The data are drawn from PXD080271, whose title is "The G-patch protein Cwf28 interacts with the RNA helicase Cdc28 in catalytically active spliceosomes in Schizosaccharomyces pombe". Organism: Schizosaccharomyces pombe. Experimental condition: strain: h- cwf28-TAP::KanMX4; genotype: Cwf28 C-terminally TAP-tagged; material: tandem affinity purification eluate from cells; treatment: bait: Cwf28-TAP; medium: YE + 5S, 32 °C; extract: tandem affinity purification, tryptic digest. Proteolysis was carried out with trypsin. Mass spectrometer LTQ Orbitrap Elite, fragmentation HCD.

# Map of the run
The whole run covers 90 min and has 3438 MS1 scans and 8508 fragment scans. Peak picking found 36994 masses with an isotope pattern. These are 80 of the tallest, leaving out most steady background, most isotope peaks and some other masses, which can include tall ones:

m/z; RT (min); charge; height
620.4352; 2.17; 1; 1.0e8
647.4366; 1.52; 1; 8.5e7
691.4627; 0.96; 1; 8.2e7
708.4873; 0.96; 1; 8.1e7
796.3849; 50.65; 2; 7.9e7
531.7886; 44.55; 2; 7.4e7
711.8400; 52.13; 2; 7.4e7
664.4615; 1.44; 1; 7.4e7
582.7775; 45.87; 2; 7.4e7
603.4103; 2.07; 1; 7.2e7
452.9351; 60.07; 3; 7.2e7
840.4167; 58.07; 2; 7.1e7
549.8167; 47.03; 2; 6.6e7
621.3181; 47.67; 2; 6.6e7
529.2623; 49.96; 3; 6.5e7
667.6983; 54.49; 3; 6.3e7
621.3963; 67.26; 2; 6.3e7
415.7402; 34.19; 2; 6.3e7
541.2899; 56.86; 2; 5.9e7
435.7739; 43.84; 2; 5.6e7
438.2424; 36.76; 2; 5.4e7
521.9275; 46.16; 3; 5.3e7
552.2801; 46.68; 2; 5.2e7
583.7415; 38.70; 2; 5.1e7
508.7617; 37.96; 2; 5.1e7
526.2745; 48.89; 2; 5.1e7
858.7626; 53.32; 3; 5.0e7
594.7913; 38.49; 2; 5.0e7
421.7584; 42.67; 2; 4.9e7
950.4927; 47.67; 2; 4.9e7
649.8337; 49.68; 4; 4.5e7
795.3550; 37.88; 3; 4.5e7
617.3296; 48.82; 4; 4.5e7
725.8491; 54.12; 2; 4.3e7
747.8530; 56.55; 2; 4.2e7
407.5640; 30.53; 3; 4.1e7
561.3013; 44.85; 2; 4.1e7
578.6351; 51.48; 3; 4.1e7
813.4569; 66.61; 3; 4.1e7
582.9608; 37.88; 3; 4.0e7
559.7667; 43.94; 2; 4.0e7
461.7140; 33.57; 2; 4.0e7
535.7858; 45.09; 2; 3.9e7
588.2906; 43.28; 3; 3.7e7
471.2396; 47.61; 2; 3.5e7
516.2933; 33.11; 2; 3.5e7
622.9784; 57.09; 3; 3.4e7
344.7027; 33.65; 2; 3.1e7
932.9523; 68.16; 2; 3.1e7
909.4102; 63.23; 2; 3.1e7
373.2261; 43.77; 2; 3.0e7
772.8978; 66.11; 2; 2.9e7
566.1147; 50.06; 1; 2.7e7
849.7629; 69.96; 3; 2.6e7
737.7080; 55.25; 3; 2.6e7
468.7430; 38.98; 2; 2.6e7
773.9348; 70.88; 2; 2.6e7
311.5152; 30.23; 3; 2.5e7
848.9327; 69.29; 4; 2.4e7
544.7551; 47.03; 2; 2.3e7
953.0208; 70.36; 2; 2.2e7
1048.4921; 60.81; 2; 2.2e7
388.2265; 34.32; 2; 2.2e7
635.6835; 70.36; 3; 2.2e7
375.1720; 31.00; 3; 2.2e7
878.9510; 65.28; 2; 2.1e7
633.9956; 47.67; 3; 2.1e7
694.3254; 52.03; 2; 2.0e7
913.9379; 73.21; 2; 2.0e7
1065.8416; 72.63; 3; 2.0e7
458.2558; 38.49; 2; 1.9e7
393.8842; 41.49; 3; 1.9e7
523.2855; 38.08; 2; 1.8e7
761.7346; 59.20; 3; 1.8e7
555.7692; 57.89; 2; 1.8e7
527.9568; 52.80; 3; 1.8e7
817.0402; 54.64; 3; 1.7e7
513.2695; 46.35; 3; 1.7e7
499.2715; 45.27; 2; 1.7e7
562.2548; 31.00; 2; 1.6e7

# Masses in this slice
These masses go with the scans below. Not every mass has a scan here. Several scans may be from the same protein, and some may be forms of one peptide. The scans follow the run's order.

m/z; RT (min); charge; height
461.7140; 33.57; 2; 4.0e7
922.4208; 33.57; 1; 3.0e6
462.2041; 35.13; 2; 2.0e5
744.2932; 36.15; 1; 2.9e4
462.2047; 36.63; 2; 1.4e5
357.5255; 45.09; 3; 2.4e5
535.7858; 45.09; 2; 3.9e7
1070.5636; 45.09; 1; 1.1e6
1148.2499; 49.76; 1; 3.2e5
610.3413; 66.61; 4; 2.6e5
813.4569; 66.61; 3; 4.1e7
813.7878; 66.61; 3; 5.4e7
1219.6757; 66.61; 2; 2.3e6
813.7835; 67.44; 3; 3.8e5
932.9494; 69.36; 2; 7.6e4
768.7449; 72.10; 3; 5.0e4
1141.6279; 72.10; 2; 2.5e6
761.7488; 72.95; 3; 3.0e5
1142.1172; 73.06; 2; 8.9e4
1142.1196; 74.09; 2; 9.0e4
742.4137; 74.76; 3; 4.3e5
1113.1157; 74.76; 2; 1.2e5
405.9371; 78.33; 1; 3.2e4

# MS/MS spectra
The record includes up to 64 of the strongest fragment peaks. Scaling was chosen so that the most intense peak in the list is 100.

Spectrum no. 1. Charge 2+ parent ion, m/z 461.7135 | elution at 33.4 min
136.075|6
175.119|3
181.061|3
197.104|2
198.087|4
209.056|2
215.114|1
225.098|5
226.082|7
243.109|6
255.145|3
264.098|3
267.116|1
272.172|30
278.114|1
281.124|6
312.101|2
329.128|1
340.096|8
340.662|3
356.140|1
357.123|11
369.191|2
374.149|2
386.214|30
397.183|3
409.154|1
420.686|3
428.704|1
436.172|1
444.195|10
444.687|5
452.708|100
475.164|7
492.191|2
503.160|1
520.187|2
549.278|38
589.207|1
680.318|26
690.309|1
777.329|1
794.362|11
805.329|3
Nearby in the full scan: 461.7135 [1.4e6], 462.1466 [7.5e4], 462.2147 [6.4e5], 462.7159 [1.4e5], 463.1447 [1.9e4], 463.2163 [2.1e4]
Interpretation: QNMYNPR, probability 99%
Ion assignments: 136.075 [Imm-Y]; 175.119 [y1]; 215.114 [a2]; 225.098 [b2-H2O]; 226.082 [b2-NH3]; 243.109 [b2]; 255.145 [y2-NH3]; 272.172 [y2]; 278.114 [internal YN]; 340.662 [y5²⁺]; 356.140 [b3-H2O]; 357.123 [b3-NH3]; 369.191 [y3-NH3]; 374.149 [b3]; 386.214 [y3]; 409.154 [internal NMY]; 452.708 [precursor-H2O²⁺]; 520.187 [b4-NH3]; 549.278 [y4]; 680.318 [y5]; 777.329 [y6-NH3]; 794.362 [y6]

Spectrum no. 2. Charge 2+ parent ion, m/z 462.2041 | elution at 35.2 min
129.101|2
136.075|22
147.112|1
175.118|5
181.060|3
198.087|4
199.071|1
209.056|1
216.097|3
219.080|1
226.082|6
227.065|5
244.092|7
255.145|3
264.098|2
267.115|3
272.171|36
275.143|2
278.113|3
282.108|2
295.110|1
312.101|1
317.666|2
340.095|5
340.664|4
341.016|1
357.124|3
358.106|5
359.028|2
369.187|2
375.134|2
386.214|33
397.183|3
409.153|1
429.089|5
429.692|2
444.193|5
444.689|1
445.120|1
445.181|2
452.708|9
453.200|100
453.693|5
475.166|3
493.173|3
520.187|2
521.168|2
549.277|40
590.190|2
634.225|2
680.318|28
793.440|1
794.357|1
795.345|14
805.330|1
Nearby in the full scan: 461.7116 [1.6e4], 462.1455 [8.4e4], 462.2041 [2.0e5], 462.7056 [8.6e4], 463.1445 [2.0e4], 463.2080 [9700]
Against scan 1, this peptide measures about 0.98 Da heavier. The peaks in common include that scan's y1, y2, y3, y4, y5 and y5²⁺. Shifted by that mass: that scan's b2 to 244.092, b3 to 375.134, y6 to 795.345.
Interpretation: QN(+0.98)MYNPR, probability 90% / Q(+0.98)NMYNPR, probability 10%
The peaks do not settle the modification site.
Ion assignments for the leading candidate: 136.075 [Imm-Y]; 175.118 [y1]; 216.097 [a2]; 226.082 [b2-H2O]; 227.065 [b2-NH3]; 244.092 [b2]; 255.145 [y2-NH3]; 267.115 [internal MY-CO]; 272.171 [y2]; 275.143 [y4²⁺]; 278.113 [internal YN]; 295.110 [internal MY]; 340.664 [y5²⁺]; 357.124 [b3-H2O]; 358.106 [b3-NH3]; 369.187 [y3-NH3]; 375.134 [b3]; 386.214 [y3]; 409.153 [internal MYN]; 453.200 [precursor-H2O²⁺]; 453.693 [precursor-NH3²⁺]; 520.187 [b4-H2O]; 521.168 [b4-NH3]; 549.277 [y4]; 634.225 [b5-H2O]; 680.318 [y5]; 795.345 [y6]

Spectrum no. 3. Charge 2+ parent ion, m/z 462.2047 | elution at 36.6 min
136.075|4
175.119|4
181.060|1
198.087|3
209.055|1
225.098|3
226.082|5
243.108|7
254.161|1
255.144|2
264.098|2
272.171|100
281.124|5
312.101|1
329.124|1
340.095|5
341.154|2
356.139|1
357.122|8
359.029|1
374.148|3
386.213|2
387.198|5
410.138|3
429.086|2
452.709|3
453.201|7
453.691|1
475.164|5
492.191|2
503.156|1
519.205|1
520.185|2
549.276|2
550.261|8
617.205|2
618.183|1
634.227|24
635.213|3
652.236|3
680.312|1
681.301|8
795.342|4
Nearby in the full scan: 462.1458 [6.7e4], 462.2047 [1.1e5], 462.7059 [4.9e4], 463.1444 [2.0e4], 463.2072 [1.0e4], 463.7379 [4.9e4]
The same precursor as scan 2. A modification may sit on another residue here, which would move the fragments between the two sites. Shared peaks include that scan's y1, y2 and y6.
Interpretation: QNMYN(+0.98)PR, probability 99%
Ion assignments: 136.075 [Imm-Y]; 175.119 [y1]; 225.098 [b2-H2O]; 226.082 [b2-NH3]; 243.108 [b2]; 254.161 [y2-H2O]; 255.144 [y2-NH3]; 272.171 [y2]; 341.154 [y5²⁺]; 356.139 [b3-H2O]; 357.122 [b3-NH3]; 374.148 [b3]; 387.198 [y3]; 410.138 [internal MYN(+0.98)]; 453.201 [precursor-H2O²⁺]; 453.691 [precursor-NH3²⁺]; 519.205 [b4-H2O]; 520.185 [b4-NH3]; 550.261 [y4]; 634.227 [b5-H2O]; 635.213 [b5-NH3]; 652.236 [b5]; 681.301 [y5]; 795.342 [y6]

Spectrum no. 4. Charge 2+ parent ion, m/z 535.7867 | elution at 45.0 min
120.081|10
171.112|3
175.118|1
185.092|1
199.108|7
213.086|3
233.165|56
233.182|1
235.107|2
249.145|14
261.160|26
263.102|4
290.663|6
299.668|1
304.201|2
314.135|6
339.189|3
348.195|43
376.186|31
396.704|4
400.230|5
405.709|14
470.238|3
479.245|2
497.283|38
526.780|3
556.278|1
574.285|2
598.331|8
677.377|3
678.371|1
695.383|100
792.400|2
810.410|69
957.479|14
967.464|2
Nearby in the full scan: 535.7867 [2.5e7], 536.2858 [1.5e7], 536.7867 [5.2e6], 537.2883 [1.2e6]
Interpretation: IFDPTPPGAR, probability 99%
Ion assignments: 120.081 [Imm-F]; 171.112 [internal PT-CO]; 175.118 [y1]; 185.092 [internal DP-CO]; 199.108 [internal PT]; 213.086 [internal DP]; 233.165 [a2]; 235.107 [internal FD-CO]; 249.145 [y5²⁺]; 261.160 [b2]; 263.102 [internal FD]; 290.663 [y6-H2O²⁺]; 299.668 [y6²⁺]; 314.135 [internal DPT]; 339.189 [y7-H2O²⁺]; 348.195 [y7²⁺]; 376.186 [b3]; 396.704 [y8-H2O²⁺]; 400.230 [y4]; 405.709 [y8²⁺]; 470.238 [y9-H2O²⁺]; 479.245 [y9²⁺]; 497.283 [y5]; 526.780 [precursor-H2O²⁺]; 556.278 [b5-H2O]; 574.285 [b5]; 598.331 [y6]; 677.377 [y7-H2O]; 695.383 [y7]; 792.400 [y8-H2O]; 810.410 [y8]; 957.479 [y9]

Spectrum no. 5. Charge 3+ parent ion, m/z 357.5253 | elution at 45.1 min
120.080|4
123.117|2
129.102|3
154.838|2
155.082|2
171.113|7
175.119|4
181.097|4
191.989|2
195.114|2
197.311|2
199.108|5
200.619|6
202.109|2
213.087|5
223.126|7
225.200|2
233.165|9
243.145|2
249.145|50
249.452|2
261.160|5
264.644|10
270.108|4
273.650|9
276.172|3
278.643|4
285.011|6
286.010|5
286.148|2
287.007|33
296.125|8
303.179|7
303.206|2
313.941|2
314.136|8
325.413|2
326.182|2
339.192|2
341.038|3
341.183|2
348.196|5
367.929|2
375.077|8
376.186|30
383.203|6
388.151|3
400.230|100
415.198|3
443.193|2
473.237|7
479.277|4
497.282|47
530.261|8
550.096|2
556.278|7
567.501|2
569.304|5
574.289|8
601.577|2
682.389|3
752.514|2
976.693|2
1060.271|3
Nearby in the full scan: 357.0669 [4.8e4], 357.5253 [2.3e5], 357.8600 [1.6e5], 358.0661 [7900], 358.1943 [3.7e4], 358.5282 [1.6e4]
Same neutral mass as scan 4, in a different charge state and at about the same time. Recurring here: scan 4's b2, b3, b5, y1, y4, y5, y5²⁺ and y7²⁺.
Interpretation: IFDPTPPGAR, probability 99%
Ion assignments: 120.080 [Imm-F]; 155.082 [internal PG]; 171.113 [internal PT-CO]; 175.119 [y1]; 181.097 [internal PT-H2O]; 195.114 [internal PP]; 199.108 [internal PT]; 200.619 [y4²⁺]; 213.087 [internal DP]; 233.165 [a2]; 249.145 [y5²⁺]; 261.160 [b2]; 286.148 [y3-NH3]; 296.125 [internal DPT-H2O]; 303.179 [y3]; 314.136 [internal DPT]; 339.192 [y7-H2O²⁺]; 348.196 [y7²⁺]; 376.186 [b3]; 383.203 [y4-NH3]; 400.230 [y4]; 473.237 [b4]; 497.282 [y5]; 556.278 [b5-H2O]; 574.289 [b5]

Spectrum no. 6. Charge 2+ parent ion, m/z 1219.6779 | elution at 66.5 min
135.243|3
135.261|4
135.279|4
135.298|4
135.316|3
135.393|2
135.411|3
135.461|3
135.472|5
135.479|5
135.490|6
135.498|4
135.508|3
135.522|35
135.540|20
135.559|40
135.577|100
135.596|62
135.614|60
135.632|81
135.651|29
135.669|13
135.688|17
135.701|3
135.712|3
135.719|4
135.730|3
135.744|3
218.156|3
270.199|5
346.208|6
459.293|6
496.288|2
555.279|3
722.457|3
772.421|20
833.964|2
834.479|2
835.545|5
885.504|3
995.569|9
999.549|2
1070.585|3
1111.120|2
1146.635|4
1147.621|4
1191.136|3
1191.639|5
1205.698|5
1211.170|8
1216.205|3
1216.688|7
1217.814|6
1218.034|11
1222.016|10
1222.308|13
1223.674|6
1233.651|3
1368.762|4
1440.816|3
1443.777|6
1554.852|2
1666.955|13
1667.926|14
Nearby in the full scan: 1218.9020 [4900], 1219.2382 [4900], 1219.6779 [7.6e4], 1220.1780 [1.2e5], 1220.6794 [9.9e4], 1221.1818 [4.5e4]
Interpretation: RIPEIILC(+57.02)PIYANLPSELQAK, probability 90%
Ion assignments: 346.208 [y3]; 459.293 [y4]; 496.288 [b4]; 722.457 [b6]; 772.421 [y7]; 833.964 [b14²⁺]; 835.545 [b7]; 885.504 [y8]; 995.569 [b8]; 999.549 [y9]; 1070.585 [y10]; 1111.120 [b19²⁺]; 1146.635 [b20²⁺]; 1205.698 [b10]; 1211.170 [precursor-NH3²⁺]; 1233.651 [y11]; 1368.762 [b11]; 1443.777 [y13]; 1666.955 [b14]

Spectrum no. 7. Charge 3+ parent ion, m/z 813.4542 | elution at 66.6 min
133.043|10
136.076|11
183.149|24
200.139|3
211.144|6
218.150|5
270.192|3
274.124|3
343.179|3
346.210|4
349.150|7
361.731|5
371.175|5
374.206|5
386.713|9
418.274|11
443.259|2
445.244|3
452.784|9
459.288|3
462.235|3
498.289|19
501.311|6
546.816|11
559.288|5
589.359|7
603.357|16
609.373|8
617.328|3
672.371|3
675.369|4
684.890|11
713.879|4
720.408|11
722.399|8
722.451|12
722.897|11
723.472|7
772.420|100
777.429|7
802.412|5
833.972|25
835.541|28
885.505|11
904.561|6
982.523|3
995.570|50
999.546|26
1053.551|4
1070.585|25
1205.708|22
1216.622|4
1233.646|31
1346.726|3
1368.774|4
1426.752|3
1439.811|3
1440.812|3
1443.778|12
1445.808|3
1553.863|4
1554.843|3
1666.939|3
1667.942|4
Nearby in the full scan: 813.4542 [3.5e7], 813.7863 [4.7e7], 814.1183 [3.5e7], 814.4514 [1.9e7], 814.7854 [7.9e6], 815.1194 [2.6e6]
Same neutral mass as scan 6, at another charge and at about the same time. Recurring here: scan 6's y3, y4, y7, y8, y9, y10, y11 and y13.
Interpretation: RIPEIILC(+57.02)PIYANLPSELQAK, probability 99%
Ion assignments: 133.043 [Imm-C(cam)]; 136.076 [Imm-Y]; 183.149 [internal IP-CO]; 200.139 [y2-H2O]; 211.144 [internal IP]; 218.150 [y2]; 270.192 [b2]; 274.124 [internal LC(+57.02)]; 346.210 [y3]; 349.150 [internal YAN]; 361.731 [b6²⁺]; 371.175 [internal LC(+57.02)P]; 374.206 [internal PIY]; 386.713 [y7²⁺]; 418.274 [b7²⁺]; 443.259 [y8²⁺]; 445.244 [internal PIYA]; 459.288 [y4]; 462.235 [internal IYAN]; 498.289 [b8²⁺]; 546.816 [b9²⁺]; 559.288 [internal PIYAN]; 603.357 [b10²⁺]; 609.373 [b5]; 617.328 [y11²⁺]; 672.371 [internal PIYANL]; 675.369 [y6]; 684.890 [b11²⁺]; 713.879 [y13-NH3²⁺]; 720.408 [b12²⁺]; 722.399 [y13²⁺]; 722.451 [b6]; 722.897 [y13²⁺ M+1]; 772.420 [y7]; 777.429 [b13²⁺]; 802.412 [y14²⁺]; 833.972 [b14²⁺]; 835.541 [b7]; 885.505 [y8]; 982.523 [y9-NH3]; 995.570 [b8]; 999.546 [y9]; 1053.551 [y10-NH3]; 1070.585 [y10]; 1205.708 [b10]; 1216.622 [y11-NH3]; 1233.646 [y11]; 1346.726 [y12]; 1368.774 [b11]; 1426.752 [y13-NH3]; 1439.811 [b12]; 1440.812 [b12 M+1]; 1443.778 [y13]; 1553.863 [b13]; 1666.939 [b14]; 1667.942 [b14 M+1]

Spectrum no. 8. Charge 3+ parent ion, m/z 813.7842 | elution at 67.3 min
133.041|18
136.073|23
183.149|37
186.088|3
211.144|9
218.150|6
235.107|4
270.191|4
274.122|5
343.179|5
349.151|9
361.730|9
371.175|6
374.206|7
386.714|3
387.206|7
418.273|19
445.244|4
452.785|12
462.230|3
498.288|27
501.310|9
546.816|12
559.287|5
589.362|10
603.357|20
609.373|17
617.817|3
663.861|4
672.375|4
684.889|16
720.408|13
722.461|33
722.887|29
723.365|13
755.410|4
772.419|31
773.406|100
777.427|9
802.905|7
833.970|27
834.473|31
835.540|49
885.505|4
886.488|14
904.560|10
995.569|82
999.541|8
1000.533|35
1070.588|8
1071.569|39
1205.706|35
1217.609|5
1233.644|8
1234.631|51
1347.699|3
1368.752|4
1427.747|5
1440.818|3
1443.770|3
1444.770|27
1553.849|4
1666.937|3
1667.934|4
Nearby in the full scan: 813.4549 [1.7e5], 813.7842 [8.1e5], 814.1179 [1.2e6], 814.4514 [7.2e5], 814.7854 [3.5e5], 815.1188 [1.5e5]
Compared with scan 6, this peptide measures about 0.99 Da heavier. The peaks in common include that scan's b6, b7, b8, b10, b14 and b14²⁺. Moved by the same mass: scan 6's y7 to 773.406, y8 to 886.488, y9 to 1000.533, y10 to 1071.569, y11 to 1234.631.
Interpretation: RIPEIILC(+57.02)PIYANLPSELQ(+0.98)AK, probability 90%
Ion assignments: 136.073 [Imm-Y]; 183.149 [internal IP-CO]; 186.088 [internal AN]; 211.144 [internal IP]; 218.150 [y2]; 235.107 [internal YA]; 270.191 [b2]; 274.122 [internal LC(+57.02)]; 349.151 [internal YAN]; 361.730 [b6²⁺]; 371.175 [internal LC(+57.02)P]; 374.206 [internal PIY]; 387.206 [y7²⁺]; 418.273 [b7²⁺]; 445.244 [internal PIYA]; 498.288 [b8²⁺]; 546.816 [b9²⁺]; 559.287 [internal PIYAN]; 603.357 [b10²⁺]; 609.373 [b5]; 617.817 [y11²⁺]; 672.375 [internal PIYANL]; 684.889 [b11²⁺]; 720.408 [b12²⁺]; 722.461 [b6]; 722.887 [y13²⁺]; 773.406 [y7]; 777.427 [b13²⁺]; 802.905 [y14²⁺]; 833.970 [b14²⁺]; 834.473 [b14²⁺ M+1]; 835.540 [b7]; 886.488 [y8]; 995.569 [b8]; 1000.533 [y9]; 1071.569 [y10]; 1205.706 [b10]; 1217.609 [y11-NH3]; 1234.631 [y11]; 1427.747 [y13-NH3]; 1444.770 [y13]; 1553.849 [b13]; 1666.937 [b14]; 1667.934 [b14 M+1]

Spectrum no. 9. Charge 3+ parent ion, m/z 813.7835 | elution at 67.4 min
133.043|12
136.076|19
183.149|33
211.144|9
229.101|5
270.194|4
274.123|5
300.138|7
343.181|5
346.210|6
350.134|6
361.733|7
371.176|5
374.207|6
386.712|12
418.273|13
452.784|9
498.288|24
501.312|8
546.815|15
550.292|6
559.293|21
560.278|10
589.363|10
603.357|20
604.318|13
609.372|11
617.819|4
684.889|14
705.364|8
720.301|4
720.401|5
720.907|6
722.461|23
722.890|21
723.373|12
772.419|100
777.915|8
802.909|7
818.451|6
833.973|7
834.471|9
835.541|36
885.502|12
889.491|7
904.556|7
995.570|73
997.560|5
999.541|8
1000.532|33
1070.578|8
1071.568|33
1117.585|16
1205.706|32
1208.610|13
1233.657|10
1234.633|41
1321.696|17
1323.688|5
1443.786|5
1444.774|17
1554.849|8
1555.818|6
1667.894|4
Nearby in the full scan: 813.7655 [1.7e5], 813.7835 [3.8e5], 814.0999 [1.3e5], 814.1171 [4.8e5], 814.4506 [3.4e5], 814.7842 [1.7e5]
The same precursor as scan 8 and at about the same time. A modification may sit on another residue here, which would move the fragments between the two sites. Recurring here: scan 8's b12²⁺, y9, y10, y11, y11²⁺, y13, y13²⁺ and y14²⁺.
Interpretation: RIPEIILC(+57.02)PIYAN(+0.98)LPSELQAK, probability 98%
Ion assignments: 133.043 [Imm-C(cam)]; 136.076 [Imm-Y]; 183.149 [internal IP-CO]; 211.144 [internal IP]; 270.194 [b2]; 274.123 [internal LC(+57.02)]; 346.210 [y3]; 350.134 [internal YAN(+0.98)]; 361.733 [b6²⁺]; 371.176 [internal LC(+57.02)P]; 374.207 [internal PIY]; 386.712 [y7²⁺]; 418.273 [b7²⁺]; 498.288 [b8²⁺]; 546.815 [b9²⁺]; 603.357 [b10²⁺]; 609.372 [b5]; 617.819 [y11²⁺]; 684.889 [b11²⁺]; 720.401 [b12²⁺]; 720.907 [b12²⁺ M+1]; 722.461 [b6]; 722.890 [y13²⁺]; 772.419 [y7]; 777.915 [b13²⁺]; 802.909 [y14²⁺]; 834.471 [b14²⁺]; 835.541 [b7]; 885.502 [y8]; 995.570 [b8]; 1000.532 [y9]; 1071.568 [y10]; 1205.706 [b10]; 1234.633 [y11]; 1444.774 [y13]; 1554.849 [b13]

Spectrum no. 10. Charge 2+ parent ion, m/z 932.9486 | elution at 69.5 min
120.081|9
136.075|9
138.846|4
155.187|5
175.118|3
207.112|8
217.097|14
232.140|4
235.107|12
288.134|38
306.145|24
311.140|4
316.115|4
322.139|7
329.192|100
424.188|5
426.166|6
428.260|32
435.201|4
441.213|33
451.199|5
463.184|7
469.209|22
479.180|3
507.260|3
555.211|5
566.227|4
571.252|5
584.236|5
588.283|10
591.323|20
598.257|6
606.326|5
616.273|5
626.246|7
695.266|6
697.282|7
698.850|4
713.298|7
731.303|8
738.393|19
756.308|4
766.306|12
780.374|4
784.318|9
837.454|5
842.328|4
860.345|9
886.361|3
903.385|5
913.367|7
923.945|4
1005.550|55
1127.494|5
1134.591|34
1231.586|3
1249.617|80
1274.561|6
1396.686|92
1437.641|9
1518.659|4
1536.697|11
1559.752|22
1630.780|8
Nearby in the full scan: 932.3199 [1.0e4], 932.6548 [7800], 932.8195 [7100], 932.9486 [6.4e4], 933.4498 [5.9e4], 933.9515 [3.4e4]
Interpretation: FSAYFDEAPVFYVPGR, probability 99%
Ion assignments: 120.081 [Imm-F]; 136.075 [Imm-Y]; 175.118 [y1]; 207.112 [a2]; 217.097 [b2-H2O]; 232.140 [y2]; 235.107 [b2]; 288.134 [b3-H2O]; 306.145 [b3]; 311.140 [internal YF]; 316.115 [internal DEA]; 322.139 [internal SAY]; 329.192 [y3]; 426.166 [internal YFD]; 428.260 [y4]; 441.213 [a4]; 451.199 [b4-H2O]; 463.184 [internal FDEA]; 469.209 [b4]; 507.260 [internal PVFY]; 555.211 [internal YFDE]; 588.283 [a5]; 591.323 [y5]; 598.257 [b5-H2O]; 606.326 [internal PVFYV]; 616.273 [b5]; 698.850 [y12²⁺]; 713.298 [b6-H2O]; 731.303 [b6]; 738.393 [y6]; 780.374 [y13²⁺]; 837.454 [y7]; 842.328 [b7-H2O]; 860.345 [b7]; 913.367 [b8-H2O]; 923.945 [precursor-H2O²⁺]; 1005.550 [y9]; 1127.494 [b10]; 1134.591 [y10]; 1249.617 [y11]; 1274.561 [b11]; 1396.686 [y12]; 1437.641 [b12]; 1536.697 [b13]; 1559.752 [y13]; 1630.780 [y14]

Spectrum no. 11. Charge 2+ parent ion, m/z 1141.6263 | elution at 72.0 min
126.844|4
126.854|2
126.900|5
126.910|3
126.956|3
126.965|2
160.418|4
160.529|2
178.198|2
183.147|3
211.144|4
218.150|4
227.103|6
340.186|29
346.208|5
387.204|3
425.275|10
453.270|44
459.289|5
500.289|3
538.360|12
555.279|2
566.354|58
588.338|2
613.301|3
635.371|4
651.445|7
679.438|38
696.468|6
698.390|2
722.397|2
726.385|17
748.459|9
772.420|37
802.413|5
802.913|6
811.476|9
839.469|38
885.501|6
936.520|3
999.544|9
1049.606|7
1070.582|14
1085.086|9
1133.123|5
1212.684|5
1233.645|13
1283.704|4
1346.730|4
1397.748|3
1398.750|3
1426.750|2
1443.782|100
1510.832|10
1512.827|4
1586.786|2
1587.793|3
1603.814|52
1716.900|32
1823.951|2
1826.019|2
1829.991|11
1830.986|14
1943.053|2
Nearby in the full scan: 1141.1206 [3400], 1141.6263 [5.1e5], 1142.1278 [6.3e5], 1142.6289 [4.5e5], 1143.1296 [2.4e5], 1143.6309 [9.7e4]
Against scan 7, this peptide measures about 156.10 Da lighter. The peaks in common include that scan's y8, y9, y10, y11, y12, y13, y13²⁺ and y14²⁺. Shifted by that mass: that scan's b5 to 453.270 (b4 here), b6 to 566.354 (b5 here), b7 to 679.438 (b6 here), b8 to 839.469 (b7 here), b10 to 1049.606 (b9 here).
Interpretation: IPEIILC(+57.02)PIYANLPSELQAK, probability 99%
Ion assignments: 183.147 [a2]; 211.144 [b2]; 218.150 [y2]; 227.103 [internal PE]; 340.186 [b3]; 346.208 [y3]; 387.204 [internal ILC(+57.02)]; 425.275 [a4]; 453.270 [b4]; 459.289 [y4]; 500.289 [internal IILC(+57.02)]; 538.360 [a5]; 555.279 [internal PSELQ]; 566.354 [b5]; 588.338 [y5]; 651.445 [a6]; 679.438 [b6]; 722.397 [y13²⁺]; 726.385 [internal PEIILC(+57.02)]; 772.420 [y7]; 802.413 [y14²⁺]; 802.913 [y14²⁺ M+1]; 811.476 [a7]; 839.469 [b7]; 885.501 [y8]; 936.520 [b8]; 999.544 [y9]; 1049.606 [b9]; 1070.582 [y10]; 1085.086 [y19²⁺]; 1133.123 [precursor-NH3²⁺]; 1233.645 [y11]; 1283.704 [b11]; 1346.730 [y12]; 1397.748 [b12]; 1398.750 [b12 M+1]; 1426.750 [y13-NH3]; 1443.782 [y13]; 1510.832 [b13]; 1586.786 [y14-NH3]; 1587.793 [y14-NH3 M+1]; 1603.814 [y14]; 1716.900 [y15]; 1823.951 [b16]; 1829.991 [y16]; 1830.986 [y16 M+1]; 1943.053 [y17]

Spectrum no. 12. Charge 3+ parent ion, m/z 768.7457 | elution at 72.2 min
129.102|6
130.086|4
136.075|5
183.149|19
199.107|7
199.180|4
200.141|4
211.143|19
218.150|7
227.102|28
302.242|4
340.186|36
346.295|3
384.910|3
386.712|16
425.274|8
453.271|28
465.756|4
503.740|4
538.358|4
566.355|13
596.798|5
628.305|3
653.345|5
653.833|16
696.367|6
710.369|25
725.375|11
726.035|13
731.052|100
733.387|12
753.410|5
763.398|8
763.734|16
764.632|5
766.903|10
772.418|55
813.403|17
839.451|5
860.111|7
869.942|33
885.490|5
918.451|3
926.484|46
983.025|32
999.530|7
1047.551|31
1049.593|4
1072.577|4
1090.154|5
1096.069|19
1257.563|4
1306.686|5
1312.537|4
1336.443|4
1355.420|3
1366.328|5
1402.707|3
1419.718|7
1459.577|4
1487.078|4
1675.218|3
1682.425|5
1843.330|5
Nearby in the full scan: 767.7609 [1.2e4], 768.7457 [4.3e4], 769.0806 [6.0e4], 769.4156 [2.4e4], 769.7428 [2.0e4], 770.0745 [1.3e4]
Interpretation: unknown

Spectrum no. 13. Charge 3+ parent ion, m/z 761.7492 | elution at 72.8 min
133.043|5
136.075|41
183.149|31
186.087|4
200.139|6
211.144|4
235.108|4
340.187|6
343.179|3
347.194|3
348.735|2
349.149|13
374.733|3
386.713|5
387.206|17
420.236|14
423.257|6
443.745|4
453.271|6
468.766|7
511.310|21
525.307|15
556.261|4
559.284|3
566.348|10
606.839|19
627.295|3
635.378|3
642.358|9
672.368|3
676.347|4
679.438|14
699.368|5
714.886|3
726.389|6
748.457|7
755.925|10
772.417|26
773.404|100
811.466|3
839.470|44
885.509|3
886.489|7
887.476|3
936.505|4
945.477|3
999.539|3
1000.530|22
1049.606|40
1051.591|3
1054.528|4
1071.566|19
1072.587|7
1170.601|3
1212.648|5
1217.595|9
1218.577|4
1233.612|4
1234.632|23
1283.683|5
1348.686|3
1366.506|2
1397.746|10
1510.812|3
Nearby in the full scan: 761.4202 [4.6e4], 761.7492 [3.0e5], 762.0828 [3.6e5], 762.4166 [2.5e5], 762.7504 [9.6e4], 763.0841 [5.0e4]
Against scan 11, the neutral mass is about 0.99 Da heavier. Shared peaks include that scan's b2, b3, b4, b5, b6, b7, b9 and b12. Shifted by that mass: that scan's y3 to 347.194, y7 to 773.404, y8 to 886.489, y9 to 1000.530, y10 to 1071.566.
Interpretation: IPEIILC(+57.02)PIYANLPSELQ(+0.98)AK, probability 70% / PIEIILC(+57.02)PIYANLPSELQ(+0.98)AK, probability 25%
The peaks leave doubt about the order of one residue pair.
Ion assignments for the leading candidate: 133.043 [Imm-C(cam)]; 136.075 [Imm-Y]; 183.149 [a2]; 186.087 [internal AN]; 200.139 [y2-H2O]; 211.144 [b2]; 235.108 [internal YA]; 340.187 [b3]; 347.194 [y3]; 349.149 [internal YAN]; 387.206 [y7²⁺]; 443.745 [y8²⁺]; 453.271 [b4]; 556.261 [internal PSELQ(+0.98)]; 559.284 [internal PIYAN]; 566.348 [b5]; 627.295 [internal PSELQ(+0.98)A]; 672.368 [internal PIYANL]; 676.347 [y6]; 679.438 [b6]; 726.389 [internal PEIILC(+57.02)]; 773.404 [y7]; 839.470 [b7]; 886.489 [y8]; 1000.530 [y9]; 1049.606 [b9]; 1054.528 [y10-NH3]; 1071.566 [y10]; 1217.595 [y11-NH3]; 1234.632 [y11]; 1397.746 [b12]

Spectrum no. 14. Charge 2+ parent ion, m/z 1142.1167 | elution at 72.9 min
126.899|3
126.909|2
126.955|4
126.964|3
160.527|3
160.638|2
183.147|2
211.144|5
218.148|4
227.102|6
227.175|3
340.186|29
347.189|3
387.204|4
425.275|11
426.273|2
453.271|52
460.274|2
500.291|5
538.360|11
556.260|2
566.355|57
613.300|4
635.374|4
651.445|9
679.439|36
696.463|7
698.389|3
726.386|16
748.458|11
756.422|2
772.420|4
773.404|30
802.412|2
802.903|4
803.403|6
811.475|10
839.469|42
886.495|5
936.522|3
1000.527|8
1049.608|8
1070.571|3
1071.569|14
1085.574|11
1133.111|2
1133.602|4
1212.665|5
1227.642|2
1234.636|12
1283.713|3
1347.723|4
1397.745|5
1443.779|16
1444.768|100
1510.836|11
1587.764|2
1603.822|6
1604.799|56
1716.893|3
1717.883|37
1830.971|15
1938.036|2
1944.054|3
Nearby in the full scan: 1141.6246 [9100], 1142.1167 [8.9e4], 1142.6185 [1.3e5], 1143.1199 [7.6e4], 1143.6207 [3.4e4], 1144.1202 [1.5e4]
Relative to scan 11, the neutral mass is about 0.98 Da heavier. Shared peaks include that scan's b6, b7, b8, b9, b11, b12, b13 and y2. Moved by the same mass: that scan's y3 to 347.189, y4 to 460.274, y7 to 773.404, y8 to 886.495, y9 to 1000.527.
Interpretation: IPEIILC(+57.02)PIYANLPSELQ(+0.98)AK, probability 98%
Ion assignments: 183.147 [a2]; 211.144 [b2]; 218.148 [y2]; 227.102 [internal PE]; 227.175 [internal II]; 340.186 [b3]; 347.189 [y3]; 387.204 [internal ILC(+57.02)]; 425.275 [a4]; 453.271 [b4]; 460.274 [y4]; 500.291 [internal IILC(+57.02)]; 538.360 [a5]; 556.260 [internal PSELQ(+0.98)]; 566.355 [b5]; 651.445 [a6]; 679.439 [b6]; 726.386 [internal PEIILC(+57.02)]; 773.404 [y7]; 802.903 [y14²⁺]; 803.403 [y14²⁺ M+1]; 811.475 [a7]; 839.469 [b7]; 886.495 [y8]; 936.522 [b8]; 1000.527 [y9]; 1049.608 [b9]; 1071.569 [y10]; 1085.574 [y19²⁺]; 1133.111 [precursor-H2O²⁺]; 1133.602 [precursor-NH3²⁺]; 1212.665 [b10]; 1234.636 [y11]; 1283.713 [b11]; 1347.723 [y12]; 1397.745 [b12]; 1444.768 [y13]; 1510.836 [b13]; 1587.764 [y14-NH3]; 1604.799 [y14]; 1717.883 [y15]; 1830.971 [y16]; 1944.054 [y17]

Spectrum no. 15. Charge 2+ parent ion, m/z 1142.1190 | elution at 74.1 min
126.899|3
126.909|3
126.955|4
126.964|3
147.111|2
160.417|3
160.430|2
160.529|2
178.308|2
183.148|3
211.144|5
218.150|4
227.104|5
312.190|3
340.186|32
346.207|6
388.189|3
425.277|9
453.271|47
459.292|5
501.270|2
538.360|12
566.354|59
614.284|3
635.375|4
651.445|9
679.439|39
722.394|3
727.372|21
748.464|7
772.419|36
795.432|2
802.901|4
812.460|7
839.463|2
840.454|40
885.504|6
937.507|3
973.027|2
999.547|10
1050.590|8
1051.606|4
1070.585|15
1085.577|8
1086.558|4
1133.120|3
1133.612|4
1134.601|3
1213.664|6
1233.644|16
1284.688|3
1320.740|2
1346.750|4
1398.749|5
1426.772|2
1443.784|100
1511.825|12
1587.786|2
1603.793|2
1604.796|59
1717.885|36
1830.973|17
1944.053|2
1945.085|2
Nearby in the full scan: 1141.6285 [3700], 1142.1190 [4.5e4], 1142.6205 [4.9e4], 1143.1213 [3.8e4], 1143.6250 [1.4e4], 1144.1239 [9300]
Interpretation: no reliable match

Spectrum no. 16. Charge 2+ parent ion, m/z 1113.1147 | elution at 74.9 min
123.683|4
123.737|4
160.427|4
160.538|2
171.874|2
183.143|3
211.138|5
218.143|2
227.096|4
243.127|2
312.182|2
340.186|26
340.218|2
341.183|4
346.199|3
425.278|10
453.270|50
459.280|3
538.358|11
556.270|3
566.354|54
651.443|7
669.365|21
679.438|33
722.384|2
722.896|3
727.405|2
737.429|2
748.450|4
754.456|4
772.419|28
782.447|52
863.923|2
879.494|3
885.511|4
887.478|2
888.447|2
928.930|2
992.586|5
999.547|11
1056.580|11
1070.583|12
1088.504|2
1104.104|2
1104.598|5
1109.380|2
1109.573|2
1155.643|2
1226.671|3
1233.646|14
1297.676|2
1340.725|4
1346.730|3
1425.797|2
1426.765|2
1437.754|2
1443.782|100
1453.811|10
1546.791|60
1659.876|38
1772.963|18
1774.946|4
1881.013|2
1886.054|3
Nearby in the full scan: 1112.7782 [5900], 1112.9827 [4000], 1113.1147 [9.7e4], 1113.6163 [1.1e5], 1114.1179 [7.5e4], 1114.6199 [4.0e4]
Relative to scan 11, the neutral mass is about 57.02 Da lighter. Recurring here: scan 11's b6, y7, y8, y9, y10, y11, y12 and y13. Shifted by that mass: that scan's b7 to 782.447, b8 to 879.494, b9 to 992.586, b12 to 1340.725, b13 to 1453.811.
Interpretation: IPEIILCPIYANLPSELQAK, probability 99%
Ion assignments: 340.186 [b3]; 425.278 [a4]; 453.270 [b4]; 538.358 [a5]; 566.354 [b5]; 651.443 [a6]; 669.365 [internal PEIILC]; 679.438 [b6]; 754.456 [a7]; 772.419 [y7]; 782.447 [b7]; 879.494 [b8]; 885.511 [y8]; 992.586 [b9]; 999.547 [y9]; 1056.580 [y19²⁺]; 1070.583 [y10]; 1104.104 [precursor-H2O²⁺]; 1104.598 [precursor-NH3²⁺]; 1155.643 [b10]; 1233.646 [y11]; 1340.725 [b12]; 1346.730 [y12]; 1426.765 [y13-NH3]; 1443.782 [y13]; 1453.811 [b13]; 1546.791 [y14]; 1659.876 [y15]; 1772.963 [y16]; 1886.054 [y17]

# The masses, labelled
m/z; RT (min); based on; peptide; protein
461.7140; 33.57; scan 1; QNMYNPR; cdc28
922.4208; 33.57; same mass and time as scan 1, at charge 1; QNMYNPR; cdc28
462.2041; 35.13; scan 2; QN(+0.98)MYNPR (site uncertain); cdc28
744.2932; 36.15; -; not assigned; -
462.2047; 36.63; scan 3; QNMYN(+0.98)PR; cdc28
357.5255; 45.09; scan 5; IFDPTPPGAR; cdc28
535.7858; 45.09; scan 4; IFDPTPPGAR; cdc28
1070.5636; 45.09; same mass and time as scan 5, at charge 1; IFDPTPPGAR; cdc28
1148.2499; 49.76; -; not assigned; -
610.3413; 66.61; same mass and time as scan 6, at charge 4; RIPEIILC(+57.02)PIYANLPSELQAK; cdc28
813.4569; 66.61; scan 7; RIPEIILC(+57.02)PIYANLPSELQAK; cdc28
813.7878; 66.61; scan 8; RIPEIILC(+57.02)PIYANLPSELQ(+0.98)AK; cdc28
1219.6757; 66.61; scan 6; RIPEIILC(+57.02)PIYANLPSELQAK; cdc28
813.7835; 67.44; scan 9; RIPEIILC(+57.02)PIYAN(+0.98)LPSELQAK; cdc28
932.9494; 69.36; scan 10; FSAYFDEAPVFYVPGR; cdc28
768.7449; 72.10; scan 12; not assigned; -
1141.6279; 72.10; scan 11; IPEIILC(+57.02)PIYANLPSELQAK; cdc28
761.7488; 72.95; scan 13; IPEIILC(+57.02)PIYANLPSELQ(+0.98)AK (uncertain); cdc28, if the peptide is right
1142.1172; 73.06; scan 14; IPEIILC(+57.02)PIYANLPSELQ(+0.98)AK; cdc28
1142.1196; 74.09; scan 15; not assigned; -
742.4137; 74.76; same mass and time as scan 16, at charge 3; IPEIILCPIYANLPSELQAK; cdc28
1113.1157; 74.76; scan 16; IPEIILCPIYANLPSELQAK; cdc28
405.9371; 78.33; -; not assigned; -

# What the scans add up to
- Scans 1, 2, 3, 4, 5, 6, 7, 8, 9, 10, 11, 14 and 16: 5 peptides of Pre-mRNA-splicing factor ATP-dependent RNA helicase-like protein cdc28 (cdc28, Q10752). These scans cover residues 579-594, 657-687 and 716-722 of its 1055 residues. Scan 13 may belong here too.